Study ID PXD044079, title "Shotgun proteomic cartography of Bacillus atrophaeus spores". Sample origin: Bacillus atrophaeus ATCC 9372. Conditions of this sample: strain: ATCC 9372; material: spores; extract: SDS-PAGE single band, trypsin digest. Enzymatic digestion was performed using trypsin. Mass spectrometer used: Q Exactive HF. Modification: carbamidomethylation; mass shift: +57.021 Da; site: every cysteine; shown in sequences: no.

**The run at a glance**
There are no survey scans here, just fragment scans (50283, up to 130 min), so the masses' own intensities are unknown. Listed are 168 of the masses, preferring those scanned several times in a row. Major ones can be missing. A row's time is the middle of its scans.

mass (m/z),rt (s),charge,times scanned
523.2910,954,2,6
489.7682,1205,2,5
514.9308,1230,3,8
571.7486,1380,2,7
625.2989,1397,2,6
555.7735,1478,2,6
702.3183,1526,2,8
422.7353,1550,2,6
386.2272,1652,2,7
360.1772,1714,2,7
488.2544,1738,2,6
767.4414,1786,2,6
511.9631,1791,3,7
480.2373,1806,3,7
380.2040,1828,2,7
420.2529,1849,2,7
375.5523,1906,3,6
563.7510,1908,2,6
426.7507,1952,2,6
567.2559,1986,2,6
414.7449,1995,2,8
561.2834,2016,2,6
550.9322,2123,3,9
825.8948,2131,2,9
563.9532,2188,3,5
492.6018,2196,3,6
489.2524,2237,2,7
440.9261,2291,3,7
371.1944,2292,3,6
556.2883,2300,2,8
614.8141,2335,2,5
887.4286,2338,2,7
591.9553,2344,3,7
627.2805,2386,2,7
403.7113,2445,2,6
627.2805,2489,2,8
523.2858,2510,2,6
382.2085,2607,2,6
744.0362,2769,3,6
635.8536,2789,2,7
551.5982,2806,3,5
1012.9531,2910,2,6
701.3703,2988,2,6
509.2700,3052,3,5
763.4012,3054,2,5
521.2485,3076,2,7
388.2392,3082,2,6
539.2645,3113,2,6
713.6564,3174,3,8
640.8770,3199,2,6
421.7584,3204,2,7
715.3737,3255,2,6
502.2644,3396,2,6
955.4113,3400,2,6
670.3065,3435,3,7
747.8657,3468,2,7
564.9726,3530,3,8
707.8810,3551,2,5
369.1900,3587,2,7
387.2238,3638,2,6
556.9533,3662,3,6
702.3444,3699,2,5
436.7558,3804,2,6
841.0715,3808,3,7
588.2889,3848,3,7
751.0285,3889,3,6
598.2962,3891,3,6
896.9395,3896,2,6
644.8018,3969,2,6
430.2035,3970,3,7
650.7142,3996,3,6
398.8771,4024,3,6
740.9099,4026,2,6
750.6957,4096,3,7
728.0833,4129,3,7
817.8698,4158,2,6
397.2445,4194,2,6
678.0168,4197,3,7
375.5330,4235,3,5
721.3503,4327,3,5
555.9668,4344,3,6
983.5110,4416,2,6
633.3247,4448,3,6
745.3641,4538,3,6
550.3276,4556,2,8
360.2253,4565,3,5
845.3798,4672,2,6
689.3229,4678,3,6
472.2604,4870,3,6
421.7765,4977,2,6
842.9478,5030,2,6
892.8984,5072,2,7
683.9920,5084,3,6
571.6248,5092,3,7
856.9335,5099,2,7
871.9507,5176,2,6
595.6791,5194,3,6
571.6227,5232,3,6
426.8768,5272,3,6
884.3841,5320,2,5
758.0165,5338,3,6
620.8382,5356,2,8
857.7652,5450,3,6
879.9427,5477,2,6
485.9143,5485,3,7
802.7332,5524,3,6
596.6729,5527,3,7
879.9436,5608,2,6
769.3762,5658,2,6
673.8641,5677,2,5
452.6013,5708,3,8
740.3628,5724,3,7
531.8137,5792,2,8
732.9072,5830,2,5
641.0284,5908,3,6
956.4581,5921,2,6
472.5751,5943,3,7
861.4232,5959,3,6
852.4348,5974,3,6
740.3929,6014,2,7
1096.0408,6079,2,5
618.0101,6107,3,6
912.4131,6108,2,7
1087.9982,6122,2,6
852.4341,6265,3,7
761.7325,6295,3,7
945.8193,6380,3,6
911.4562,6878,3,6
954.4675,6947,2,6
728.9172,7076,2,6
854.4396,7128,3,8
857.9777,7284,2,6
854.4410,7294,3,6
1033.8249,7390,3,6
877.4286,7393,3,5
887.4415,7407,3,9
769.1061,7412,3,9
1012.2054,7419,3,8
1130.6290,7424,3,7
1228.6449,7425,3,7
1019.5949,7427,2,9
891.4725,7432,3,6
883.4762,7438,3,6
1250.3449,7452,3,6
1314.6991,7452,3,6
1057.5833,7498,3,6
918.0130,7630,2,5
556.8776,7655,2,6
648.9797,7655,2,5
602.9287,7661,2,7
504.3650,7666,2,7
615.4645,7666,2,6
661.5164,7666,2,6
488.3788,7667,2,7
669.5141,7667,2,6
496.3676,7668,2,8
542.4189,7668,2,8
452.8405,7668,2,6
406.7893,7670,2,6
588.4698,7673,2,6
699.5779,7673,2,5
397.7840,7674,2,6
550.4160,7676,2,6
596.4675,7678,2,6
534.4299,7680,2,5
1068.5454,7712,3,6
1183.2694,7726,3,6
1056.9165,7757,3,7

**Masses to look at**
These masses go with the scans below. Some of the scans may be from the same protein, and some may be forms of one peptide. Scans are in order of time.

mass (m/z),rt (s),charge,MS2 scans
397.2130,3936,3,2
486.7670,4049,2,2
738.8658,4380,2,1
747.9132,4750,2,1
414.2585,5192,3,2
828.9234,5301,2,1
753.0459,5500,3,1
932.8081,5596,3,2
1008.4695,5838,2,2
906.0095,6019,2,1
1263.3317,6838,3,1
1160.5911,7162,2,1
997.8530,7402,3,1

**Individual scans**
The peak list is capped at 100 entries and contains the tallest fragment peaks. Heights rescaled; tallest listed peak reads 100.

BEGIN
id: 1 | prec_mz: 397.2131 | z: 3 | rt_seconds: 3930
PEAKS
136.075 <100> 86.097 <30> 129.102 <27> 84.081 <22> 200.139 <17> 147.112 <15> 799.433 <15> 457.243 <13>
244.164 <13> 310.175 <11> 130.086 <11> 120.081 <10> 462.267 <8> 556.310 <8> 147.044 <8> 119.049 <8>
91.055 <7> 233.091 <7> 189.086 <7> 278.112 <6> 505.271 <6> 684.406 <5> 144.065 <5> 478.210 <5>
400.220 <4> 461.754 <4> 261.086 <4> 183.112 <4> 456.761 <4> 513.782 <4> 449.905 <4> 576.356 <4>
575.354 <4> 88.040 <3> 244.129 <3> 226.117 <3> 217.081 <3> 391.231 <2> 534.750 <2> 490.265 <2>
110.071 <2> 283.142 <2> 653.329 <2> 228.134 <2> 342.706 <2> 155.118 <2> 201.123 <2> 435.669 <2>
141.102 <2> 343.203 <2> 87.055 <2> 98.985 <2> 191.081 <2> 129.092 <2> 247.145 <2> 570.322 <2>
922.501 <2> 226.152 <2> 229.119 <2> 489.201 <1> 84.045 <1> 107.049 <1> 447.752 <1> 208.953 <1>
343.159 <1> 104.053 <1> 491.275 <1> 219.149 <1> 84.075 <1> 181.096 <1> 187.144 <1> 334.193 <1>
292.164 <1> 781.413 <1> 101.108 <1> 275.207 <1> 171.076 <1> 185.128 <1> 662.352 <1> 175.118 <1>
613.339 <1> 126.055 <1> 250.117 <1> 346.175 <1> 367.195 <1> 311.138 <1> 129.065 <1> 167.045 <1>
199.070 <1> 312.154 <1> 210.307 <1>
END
Ranking:
1) YNIDKVFYK, high, 99%
From: Excinuclease (BATR1942_14240, A0ABM5M0R0)
Interpreted peaks:
84.081: imm(K-17)
86.097: imm(L/I)
87.055: imm(N)
88.040: imm(D)
101.108: imm(K)
120.081: imm(F)
129.102: y1-18
130.086: y1-17
136.075: imm(Y)
147.112: y1
200.139: internal NI-28
201.123: internal ID-28
219.149: internal VF-28
228.134: internal NI
229.119: internal ID
244.129: internal DK
247.145: internal VF
250.117: a2
261.086: b2-17
278.112: b2
283.142: internal FY-28
292.164: y2-18
310.175: y2
311.138: internal FY
334.193: y5-17^2
342.706: y5^2
343.159: internal NID
367.195: b6^2
400.220: y6^2
447.752: y7-18^2
456.761: y7^2
457.243: y3
489.201: b4-17
490.265: internal DKVF
505.271: y8-17^2
513.782: y8^2
556.310: y4
684.406: y5
799.433: y6

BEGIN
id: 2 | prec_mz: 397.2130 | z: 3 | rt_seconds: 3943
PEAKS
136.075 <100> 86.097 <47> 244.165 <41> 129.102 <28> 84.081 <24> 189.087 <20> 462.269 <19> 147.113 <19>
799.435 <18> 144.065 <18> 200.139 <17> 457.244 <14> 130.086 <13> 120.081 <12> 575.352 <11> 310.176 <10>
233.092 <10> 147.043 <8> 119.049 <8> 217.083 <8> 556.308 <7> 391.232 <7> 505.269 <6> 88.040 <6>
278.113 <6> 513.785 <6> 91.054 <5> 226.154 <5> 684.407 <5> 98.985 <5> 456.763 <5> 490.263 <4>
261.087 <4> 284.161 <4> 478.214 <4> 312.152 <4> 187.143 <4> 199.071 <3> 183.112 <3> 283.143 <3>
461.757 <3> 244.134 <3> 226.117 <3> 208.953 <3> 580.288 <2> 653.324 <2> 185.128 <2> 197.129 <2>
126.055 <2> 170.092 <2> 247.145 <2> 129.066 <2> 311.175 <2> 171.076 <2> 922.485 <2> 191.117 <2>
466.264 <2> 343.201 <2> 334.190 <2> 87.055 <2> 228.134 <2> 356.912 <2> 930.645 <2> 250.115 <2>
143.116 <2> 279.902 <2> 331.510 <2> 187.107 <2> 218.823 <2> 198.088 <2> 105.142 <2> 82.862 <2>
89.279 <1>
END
The same precursor as scan 1 and at about the same time. Recurring here: that scan's y1, y2, y3, y4, y5, y6, y7^2 and y8^2.
Ranking:
1) YNIDKVFYK, high, 99%
From: Excinuclease (BATR1942_14240, A0ABM5M0R0)
Interpreted peaks:
84.081: imm(K-17)
86.097: imm(L/I)
87.055: imm(N)
88.040: imm(D)
120.081: imm(F)
129.102: y1-18
130.086: y1-17
136.075: imm(Y)
147.113: y1
200.139: internal NI-28
228.134: internal NI
247.145: internal VF
261.087: b2-17
278.113: b2
310.176: y2
334.190: y5-17^2
456.763: y7^2
457.244: y3
490.263: internal DKVF
505.269: y8-17^2
513.785: y8^2
556.308: y4
684.407: y5
799.435: y6

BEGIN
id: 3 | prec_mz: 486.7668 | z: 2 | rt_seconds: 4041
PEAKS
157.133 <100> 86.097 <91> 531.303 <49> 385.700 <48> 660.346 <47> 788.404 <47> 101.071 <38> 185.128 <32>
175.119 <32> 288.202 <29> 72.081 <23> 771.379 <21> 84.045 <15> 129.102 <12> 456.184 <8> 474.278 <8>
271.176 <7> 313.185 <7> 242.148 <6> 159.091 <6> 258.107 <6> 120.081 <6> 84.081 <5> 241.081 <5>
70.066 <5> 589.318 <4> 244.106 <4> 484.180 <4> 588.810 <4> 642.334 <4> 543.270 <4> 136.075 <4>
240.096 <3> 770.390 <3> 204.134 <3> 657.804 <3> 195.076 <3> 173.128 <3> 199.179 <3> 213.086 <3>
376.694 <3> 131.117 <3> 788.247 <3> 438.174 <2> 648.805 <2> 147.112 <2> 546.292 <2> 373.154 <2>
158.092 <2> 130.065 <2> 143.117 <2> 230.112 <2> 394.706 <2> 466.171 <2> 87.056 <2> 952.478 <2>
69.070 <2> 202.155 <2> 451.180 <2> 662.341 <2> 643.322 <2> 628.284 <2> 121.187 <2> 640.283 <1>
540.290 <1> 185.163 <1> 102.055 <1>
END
Ranking:
1) ALQEGWIR, high, 99%
From: 2-hydroxyacid dehydrogenase (BATR1942_15240, A0ABN3ZEP6)
Interpreted peaks:
84.045: imm(E-18)
86.097: imm(L/I)
101.071: imm(Q)
102.055: imm(E)
157.133: a2
158.092: y1-17
159.091: imm(W)
175.119: y1
185.128: b2
230.112: internal QE-28
240.096: internal QE-18
242.148: internal LQ
244.106: internal GW
258.107: internal QE
271.176: y2-17
288.202: y2
313.185: b3
385.700: y6-18^2
394.706: y6^2
474.278: y3
531.303: y4
642.334: y5-18
643.322: y5-17
660.346: y5
770.390: y6-18
771.379: y6-17
788.404: y6

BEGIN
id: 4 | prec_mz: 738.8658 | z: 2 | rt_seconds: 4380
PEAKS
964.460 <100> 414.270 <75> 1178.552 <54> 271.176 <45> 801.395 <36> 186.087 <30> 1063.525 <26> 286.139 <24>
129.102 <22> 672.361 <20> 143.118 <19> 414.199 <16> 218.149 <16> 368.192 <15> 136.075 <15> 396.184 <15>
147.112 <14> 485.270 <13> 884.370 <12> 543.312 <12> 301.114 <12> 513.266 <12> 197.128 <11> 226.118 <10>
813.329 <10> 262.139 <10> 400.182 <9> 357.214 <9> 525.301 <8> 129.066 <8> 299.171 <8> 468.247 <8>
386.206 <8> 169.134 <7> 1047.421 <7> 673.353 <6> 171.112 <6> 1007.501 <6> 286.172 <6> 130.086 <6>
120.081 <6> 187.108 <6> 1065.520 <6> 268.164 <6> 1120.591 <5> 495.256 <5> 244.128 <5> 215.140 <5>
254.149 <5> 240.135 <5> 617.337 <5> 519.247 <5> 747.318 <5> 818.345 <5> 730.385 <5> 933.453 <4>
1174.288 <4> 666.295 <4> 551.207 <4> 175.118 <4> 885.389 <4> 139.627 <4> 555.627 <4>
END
Ranking:
1) GAGLDVYEEEPVAK, high, 99%
From: 2-hydroxyacid dehydrogenase (BATR1942_15240, A0ABN3ZEP6)
Interpreted peaks:
129.066: b2
129.102: y1-18
130.086: y1-17
136.075: imm(Y)
143.118: internal GL-28
147.112: y1
169.134: internal PV-28
171.112: internal GL
186.087: b3
197.128: internal PV
218.149: y2
268.164: internal PVA
271.176: a4
286.139: internal GLD
299.171: b4
386.206: a5
396.184: b5-18
414.199: b5
414.270: y4
485.270: a6
495.256: b6-18
513.266: b6
525.301: y5-18
543.312: y5
672.361: y6
801.395: y7
964.460: y8
1063.525: y9
1178.552: y10

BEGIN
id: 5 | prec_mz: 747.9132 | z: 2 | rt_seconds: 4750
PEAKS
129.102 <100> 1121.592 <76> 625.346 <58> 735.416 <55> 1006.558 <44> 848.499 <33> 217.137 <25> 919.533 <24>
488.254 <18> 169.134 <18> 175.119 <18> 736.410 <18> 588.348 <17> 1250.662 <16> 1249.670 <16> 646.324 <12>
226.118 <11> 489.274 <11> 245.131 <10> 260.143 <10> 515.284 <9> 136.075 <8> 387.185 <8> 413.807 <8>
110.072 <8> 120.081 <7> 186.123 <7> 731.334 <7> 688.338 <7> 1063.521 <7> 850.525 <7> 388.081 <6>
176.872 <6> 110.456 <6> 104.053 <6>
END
Ranking:
1) LMKDSAIFVNISR as its M+1 isotope, high, 99%
From: 2-hydroxyacid dehydrogenase (BATR1942_15240, A0ABN3ZEP6)
Interpreted peaks:
104.053: imm(M)
120.081: imm(F)
175.119: y1
217.137: a2
245.131: b2
260.143: internal MK
387.185: internal DSAI
488.254: b4
489.274: y4
588.348: y5
625.346: y11^2
646.324: b6
735.416: y6
848.499: y7
919.533: y8
1006.558: y9
1121.592: y10
1249.670: y11

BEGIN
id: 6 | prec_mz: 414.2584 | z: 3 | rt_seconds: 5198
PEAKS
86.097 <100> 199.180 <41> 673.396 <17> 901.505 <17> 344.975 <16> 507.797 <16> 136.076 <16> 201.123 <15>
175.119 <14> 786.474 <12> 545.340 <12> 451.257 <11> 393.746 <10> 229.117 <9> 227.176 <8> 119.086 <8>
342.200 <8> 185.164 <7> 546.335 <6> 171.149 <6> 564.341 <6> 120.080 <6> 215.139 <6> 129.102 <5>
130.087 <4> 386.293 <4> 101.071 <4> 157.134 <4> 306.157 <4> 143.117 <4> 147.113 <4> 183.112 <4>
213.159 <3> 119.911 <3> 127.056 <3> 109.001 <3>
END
Ranking:
1) ILLDLQELKR, high, 99%
From: LysR family transcriptional regulator (BATR1942_12635, A0ABM5LZW3)
Interpreted peaks:
86.097: imm(L/I)
101.071: imm(Q)
175.119: y1
199.180: a2
201.123: internal LD-28
227.176: b2
229.117: internal LD
342.200: internal LLD
393.746: y6^2
451.257: y7^2
507.797: y8^2
545.340: y4
564.341: y9^2
673.396: y5
786.474: y6
901.505: y7

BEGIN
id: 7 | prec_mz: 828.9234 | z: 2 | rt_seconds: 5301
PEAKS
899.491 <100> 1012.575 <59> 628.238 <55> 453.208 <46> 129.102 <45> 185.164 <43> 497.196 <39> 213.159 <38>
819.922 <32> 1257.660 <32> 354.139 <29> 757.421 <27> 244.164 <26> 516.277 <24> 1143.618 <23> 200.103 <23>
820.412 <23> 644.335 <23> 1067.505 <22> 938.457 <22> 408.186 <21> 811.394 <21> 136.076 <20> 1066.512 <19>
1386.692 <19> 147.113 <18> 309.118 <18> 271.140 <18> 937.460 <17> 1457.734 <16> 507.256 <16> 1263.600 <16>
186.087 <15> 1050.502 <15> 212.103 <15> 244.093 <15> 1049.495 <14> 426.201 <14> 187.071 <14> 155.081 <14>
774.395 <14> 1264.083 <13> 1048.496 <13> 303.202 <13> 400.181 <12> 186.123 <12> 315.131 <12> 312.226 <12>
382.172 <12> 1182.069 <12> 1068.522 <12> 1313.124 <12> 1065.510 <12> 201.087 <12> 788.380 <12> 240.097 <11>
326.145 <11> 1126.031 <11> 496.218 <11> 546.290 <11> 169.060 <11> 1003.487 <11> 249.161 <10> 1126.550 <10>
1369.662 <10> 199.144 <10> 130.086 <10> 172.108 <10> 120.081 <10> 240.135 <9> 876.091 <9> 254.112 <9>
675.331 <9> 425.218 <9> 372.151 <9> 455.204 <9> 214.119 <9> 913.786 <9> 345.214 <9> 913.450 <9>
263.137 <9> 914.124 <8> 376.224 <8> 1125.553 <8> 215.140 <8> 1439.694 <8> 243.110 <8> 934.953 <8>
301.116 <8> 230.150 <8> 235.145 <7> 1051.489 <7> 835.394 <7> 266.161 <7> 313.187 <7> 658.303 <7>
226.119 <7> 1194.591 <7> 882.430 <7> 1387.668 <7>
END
Ranking:
1) QAAENMIAAIQGNTPK, high, 99%
From: 2-hydroxyacid dehydrogenase (BATR1942_15240, A0ABN3ZEP6)
Interpreted peaks:
129.102: y1-18
130.086: y1-17
147.113: y1
172.108: a2
200.103: b2
244.164: y2
254.112: b3-17
271.140: b3
313.187: internal AIQ
315.131: internal AEN
345.214: y3
382.172: b4-18
400.181: b4
496.218: b5-18
497.196: b5-17
516.277: y5
628.238: b6-17
644.335: y6
757.421: y7
819.922: prec-18^2
820.412: prec-17^2
899.491: y9
1012.575: y10
1143.618: y11
1257.660: y12
1369.662: y13-17
1386.692: y13
1457.734: y14

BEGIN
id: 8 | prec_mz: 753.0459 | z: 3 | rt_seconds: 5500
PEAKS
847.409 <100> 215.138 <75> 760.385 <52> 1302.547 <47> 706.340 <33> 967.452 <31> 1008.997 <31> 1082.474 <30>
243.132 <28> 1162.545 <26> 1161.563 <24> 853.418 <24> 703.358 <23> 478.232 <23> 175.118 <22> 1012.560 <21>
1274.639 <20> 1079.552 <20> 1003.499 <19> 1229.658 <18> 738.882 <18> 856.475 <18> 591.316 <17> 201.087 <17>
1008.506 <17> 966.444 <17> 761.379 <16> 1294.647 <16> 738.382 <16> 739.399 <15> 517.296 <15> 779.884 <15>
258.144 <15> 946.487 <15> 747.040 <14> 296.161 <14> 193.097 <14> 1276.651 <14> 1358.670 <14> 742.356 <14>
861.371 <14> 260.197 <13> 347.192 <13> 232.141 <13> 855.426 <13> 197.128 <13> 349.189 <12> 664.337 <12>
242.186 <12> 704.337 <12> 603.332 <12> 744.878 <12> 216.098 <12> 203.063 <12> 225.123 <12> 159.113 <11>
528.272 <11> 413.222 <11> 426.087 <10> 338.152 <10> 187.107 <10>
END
Ranking:
1) LKVVSNQSVGYDNFDIEAMK, high, 99%
From: 2-hydroxyacid dehydrogenase (BATR1942_15240, A0ABN3ZEP6)
Interpreted peaks:
242.186: b2
296.161: y5^2
349.189: y3
478.232: y4
591.316: y5
706.340: y6
747.040: prec-18^3
853.418: y7
967.452: y8
1082.474: y9

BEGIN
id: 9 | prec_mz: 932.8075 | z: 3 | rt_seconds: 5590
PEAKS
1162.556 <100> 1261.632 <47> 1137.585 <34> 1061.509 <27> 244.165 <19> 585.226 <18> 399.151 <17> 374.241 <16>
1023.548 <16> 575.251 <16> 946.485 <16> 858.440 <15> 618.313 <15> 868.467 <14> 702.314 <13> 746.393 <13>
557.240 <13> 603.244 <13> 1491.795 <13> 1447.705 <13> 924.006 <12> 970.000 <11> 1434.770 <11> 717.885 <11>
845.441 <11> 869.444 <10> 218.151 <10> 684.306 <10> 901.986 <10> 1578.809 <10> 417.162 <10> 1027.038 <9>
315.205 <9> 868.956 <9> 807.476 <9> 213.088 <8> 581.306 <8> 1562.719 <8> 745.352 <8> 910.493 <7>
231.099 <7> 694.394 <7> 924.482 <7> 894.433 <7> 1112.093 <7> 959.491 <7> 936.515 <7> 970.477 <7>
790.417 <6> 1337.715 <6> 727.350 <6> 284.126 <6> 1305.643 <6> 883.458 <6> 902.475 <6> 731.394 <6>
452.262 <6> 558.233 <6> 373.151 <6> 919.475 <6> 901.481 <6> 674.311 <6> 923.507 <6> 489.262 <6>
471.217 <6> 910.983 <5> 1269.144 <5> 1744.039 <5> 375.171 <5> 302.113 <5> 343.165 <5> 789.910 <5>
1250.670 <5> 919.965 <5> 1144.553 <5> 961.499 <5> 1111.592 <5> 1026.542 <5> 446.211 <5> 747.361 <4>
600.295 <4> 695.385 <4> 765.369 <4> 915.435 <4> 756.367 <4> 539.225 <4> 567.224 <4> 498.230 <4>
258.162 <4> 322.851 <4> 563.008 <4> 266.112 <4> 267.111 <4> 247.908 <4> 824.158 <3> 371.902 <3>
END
Ranking:
1) MKDAEGLLTTGTSGPSINSELLEHAPK, high, 99%
From: 2-hydroxyacid dehydrogenase (BATR1942_15240, A0ABN3ZEP6)
Interpreted peaks:
244.165: y2
315.205: y3
343.165: internal TSGP
375.171: b3
446.211: b4
452.262: y4
557.240: b5-18
558.233: b5-17
575.251: b5
581.306: y5
694.394: y6
717.885: y13^2
727.350: b7-18
745.352: b7
746.393: y14^2
765.369: b16-17^2
789.910: y15^2
790.417: y15^2 M+1
807.476: y7
858.440: b8
868.956: y17^2
919.475: y18^2
936.515: y8
959.491: b9
970.000: y19^2
1023.548: y9
1026.542: y20^2
1027.038: y20^2 M+1
1111.592: y22^2
1112.093: y22^2 M+1
1137.585: y10
1250.670: y11
1269.144: y25^2
1305.643: b13
1337.715: y12
1434.770: y13
1491.795: y14
1578.809: y15
Another precursor seems to contribute: ETADWVTDTNIEDGVAK/2 at m/z 932.43, with y2 218.151, b2 231.099, y4 374.241, b4 417.162, b5 603.244, y6 618.313, b6 702.314, y7 731.394, y8 845.441, y9 946.485, y10 1061.509, y11 1162.556, y12 1261.632, y13 1447.705

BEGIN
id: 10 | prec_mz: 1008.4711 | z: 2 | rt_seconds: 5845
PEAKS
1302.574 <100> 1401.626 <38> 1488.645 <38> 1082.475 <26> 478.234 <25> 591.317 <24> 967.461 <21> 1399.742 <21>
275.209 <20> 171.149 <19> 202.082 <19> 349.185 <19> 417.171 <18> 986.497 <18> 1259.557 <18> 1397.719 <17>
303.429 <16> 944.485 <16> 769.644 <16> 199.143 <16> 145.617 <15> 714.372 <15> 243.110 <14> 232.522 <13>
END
Relative to scan 8, the neutral mass is about 241.19 Da lighter. The peaks in common include that scan's y3, y4, y5, y8 and y9.
Ranking:
1) VVSNQSVGYDNFDIEAMK, high, 99%
From: 2-hydroxyacid dehydrogenase (BATR1942_15240, A0ABN3ZEP6)
Interpreted peaks:
171.149: a2
199.143: b2
202.082: internal SN
349.185: y3
417.171: internal SNQS
478.234: y4
591.317: y5
714.372: b7
967.461: y8
1082.475: y9
1302.574: y11
1401.626: y12
1488.645: y13

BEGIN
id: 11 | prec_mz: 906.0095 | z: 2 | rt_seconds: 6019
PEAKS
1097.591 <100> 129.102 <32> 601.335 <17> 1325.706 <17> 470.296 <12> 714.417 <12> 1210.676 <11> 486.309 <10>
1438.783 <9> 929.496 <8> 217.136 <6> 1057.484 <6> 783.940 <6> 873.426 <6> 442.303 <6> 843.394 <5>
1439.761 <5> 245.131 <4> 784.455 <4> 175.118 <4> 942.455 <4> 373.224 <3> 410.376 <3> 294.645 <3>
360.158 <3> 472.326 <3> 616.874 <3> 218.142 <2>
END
Ranking:
1) MIKIDIPAPNVTITER, fairly high, 90%
From: Excinuclease (BATR1942_14240, A0ABM5M0R0)
Interpreted peaks:
175.118: y1
217.136: a2
245.131: b2
373.224: b3
470.296: internal IKID
486.309: b4
601.335: b5
714.417: b6
783.940: y14^2
929.496: y8
1097.591: y10
1210.676: y11
1325.706: y12
1438.783: y13

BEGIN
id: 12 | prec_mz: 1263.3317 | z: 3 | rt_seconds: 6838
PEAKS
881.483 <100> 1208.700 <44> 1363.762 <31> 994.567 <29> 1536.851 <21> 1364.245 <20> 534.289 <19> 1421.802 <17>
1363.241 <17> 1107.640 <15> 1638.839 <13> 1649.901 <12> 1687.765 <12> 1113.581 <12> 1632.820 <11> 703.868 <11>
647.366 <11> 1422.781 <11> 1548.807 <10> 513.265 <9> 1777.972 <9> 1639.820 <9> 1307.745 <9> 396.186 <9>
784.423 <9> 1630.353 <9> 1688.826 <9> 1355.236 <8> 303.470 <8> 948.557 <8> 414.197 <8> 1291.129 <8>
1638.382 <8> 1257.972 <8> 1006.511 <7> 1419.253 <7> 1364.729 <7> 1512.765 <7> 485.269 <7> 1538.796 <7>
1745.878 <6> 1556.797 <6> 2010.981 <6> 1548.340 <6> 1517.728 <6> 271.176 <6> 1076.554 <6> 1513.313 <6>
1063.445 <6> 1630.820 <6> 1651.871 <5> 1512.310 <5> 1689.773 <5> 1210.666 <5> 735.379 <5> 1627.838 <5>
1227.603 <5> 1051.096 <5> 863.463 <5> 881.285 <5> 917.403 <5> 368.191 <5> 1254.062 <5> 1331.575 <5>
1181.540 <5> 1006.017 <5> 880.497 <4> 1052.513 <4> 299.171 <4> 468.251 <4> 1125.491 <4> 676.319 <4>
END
Relative to scan 4, this peptide measures about 2311.26 Da heavier. Recurring here: that scan's b4, b5 and b6.
Ranking:
1) GAGLDVYEEEPVAKDNPLLQLDNVTLLPHIGSATAK, high, 99%
From: 2-hydroxyacid dehydrogenase (BATR1942_15240, A0ABN3ZEP6)
Interpreted peaks:
271.176: a4
299.171: b4
396.186: b5-18
414.197: b5
485.269: a6
513.265: b6
534.289: y6
647.366: y7
676.319: b7
784.423: y8
863.463: y9-18
880.497: y17-18^2
881.483: y9
994.567: y10
1006.017: b19^2
1006.511: b19^2 M+1
1051.096: y20^2
1063.445: b10
1107.640: y11
1208.700: y12
1307.745: y13
1363.241: y26^2
1419.253: y27-17^2
1421.802: y14
1536.851: y15
1548.340: y29-17^2
1556.797: y29^2
1627.838: b30^2
1638.382: y30^2
1649.901: y16
1687.765: b16
1777.972: y17
2010.981: b19

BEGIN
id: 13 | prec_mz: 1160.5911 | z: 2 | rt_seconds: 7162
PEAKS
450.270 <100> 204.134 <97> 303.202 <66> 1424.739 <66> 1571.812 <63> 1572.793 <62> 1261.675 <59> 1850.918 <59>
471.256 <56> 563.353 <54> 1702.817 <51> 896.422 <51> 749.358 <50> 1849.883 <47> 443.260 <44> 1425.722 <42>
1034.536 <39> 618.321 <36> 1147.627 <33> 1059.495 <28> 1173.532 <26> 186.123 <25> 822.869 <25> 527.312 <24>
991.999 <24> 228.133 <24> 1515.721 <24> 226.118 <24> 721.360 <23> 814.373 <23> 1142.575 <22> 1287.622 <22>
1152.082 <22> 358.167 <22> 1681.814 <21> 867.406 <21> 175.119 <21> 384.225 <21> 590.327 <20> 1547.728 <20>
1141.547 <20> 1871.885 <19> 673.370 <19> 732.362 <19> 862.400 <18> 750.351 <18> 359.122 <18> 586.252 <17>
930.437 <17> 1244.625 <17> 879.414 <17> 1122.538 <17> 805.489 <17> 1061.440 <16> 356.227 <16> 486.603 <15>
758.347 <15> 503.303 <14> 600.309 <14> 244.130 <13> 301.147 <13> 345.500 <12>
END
Ranking:
1) DKGGIFMFYNINDELLFVGK, high, 99%
From: Excinuclease (BATR1942_14240, A0ABM5M0R0)
Interpreted peaks:
186.123: y2-18
204.134: y2
226.118: b2-18
228.133: internal NI
244.130: b2
301.147: b3
303.202: y3
356.227: internal KGGI
358.167: b4
443.260: a5
450.270: y4
471.256: b5
563.353: y5
590.327: a6
600.309: b6-18
618.321: b6
749.358: b7
758.347: b13^2
805.489: y7
814.373: b14-17^2
822.869: b14^2
879.414: b15^2
896.422: b8
1034.536: y9
1059.495: b9
1147.627: y10
1152.082: prec-17^2
1173.532: b10
1261.675: y11
1424.739: y12
1515.721: b13
1571.812: y13
1702.817: y14
1849.883: y15

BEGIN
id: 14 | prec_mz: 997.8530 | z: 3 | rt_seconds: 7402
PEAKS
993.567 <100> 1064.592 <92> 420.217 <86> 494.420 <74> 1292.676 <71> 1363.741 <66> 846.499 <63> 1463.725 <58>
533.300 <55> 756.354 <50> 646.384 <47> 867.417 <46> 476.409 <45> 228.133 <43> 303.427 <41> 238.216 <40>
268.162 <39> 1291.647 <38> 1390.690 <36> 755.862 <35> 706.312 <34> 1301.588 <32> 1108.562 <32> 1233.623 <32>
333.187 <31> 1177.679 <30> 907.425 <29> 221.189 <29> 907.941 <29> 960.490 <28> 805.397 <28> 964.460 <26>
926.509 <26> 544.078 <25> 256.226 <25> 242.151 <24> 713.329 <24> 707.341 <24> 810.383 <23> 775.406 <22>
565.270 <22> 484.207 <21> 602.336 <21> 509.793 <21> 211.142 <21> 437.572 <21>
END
Ranking:
1) NIVGTHTPYTLDDTVADLAFSLILSSAR as its M+1 isotope, fairly high, 90%
From: 2-hydroxyacid dehydrogenase (BATR1942_15240, A0ABN3ZEP6)
Interpreted peaks:
228.133: b2
333.187: y3
420.217: y4
533.300: y5
646.384: y6
755.862: b14-18^2
756.354: b14-17^2
805.397: b15-18^2
846.499: y8
907.425: b17^2
993.567: y9
1064.592: y10
1177.679: y11
1363.741: y13

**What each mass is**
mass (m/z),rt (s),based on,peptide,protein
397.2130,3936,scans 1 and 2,YNIDKVFYK,Excinuclease (A0ABM5M0R0)
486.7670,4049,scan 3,ALQEGWIR,2-hydroxyacid dehydrogenase (A0ABN3ZEP6)
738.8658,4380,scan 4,GAGLDVYEEEPVAK,2-hydroxyacid dehydrogenase (A0ABN3ZEP6)
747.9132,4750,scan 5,LMKDSAIFVNISR as its M+1 isotope,2-hydroxyacid dehydrogenase (A0ABN3ZEP6)
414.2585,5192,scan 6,ILLDLQELKR,LysR family transcriptional regulator (A0ABM5LZW3)
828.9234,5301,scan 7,QAAENMIAAIQGNTPK,2-hydroxyacid dehydrogenase (A0ABN3ZEP6)
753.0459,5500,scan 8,LKVVSNQSVGYDNFDIEAMK,2-hydroxyacid dehydrogenase (A0ABN3ZEP6)
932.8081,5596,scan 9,MKDAEGLLTTGTSGPSINSELLEHAPK,2-hydroxyacid dehydrogenase (A0ABN3ZEP6)
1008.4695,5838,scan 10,VVSNQSVGYDNFDIEAMK,2-hydroxyacid dehydrogenase (A0ABN3ZEP6)
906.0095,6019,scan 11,MIKIDIPAPNVTITER,Excinuclease (A0ABM5M0R0)
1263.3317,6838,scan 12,GAGLDVYEEEPVAKDNPLLQLDNVTLLPHIGSATAK,2-hydroxyacid dehydrogenase (A0ABN3ZEP6)
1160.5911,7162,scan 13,DKGGIFMFYNINDELLFVGK,Excinuclease (A0ABM5M0R0)
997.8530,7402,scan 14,NIVGTHTPYTLDDTVADLAFSLILSSAR as its M+1 isotope,2-hydroxyacid dehydrogenase (A0ABN3ZEP6)

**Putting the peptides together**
- Scans 1, 2, 11 and 13: 3 peptides of Excinuclease (BATR1942_14240, A0ABM5M0R0). These scans cover residues 1-16, 42-61 and 116-124 of its 124 residues.
- Scans 3, 4, 5, 7, 8, 9, 10, 12 and 14: 9 peptides of 2-hydroxyacid dehydrogenase (BATR1942_15240, A0ABN3ZEP6). These scans cover residues 42-88, 91-118, 227-239, 251-294 and 302-317 of its 324 residues.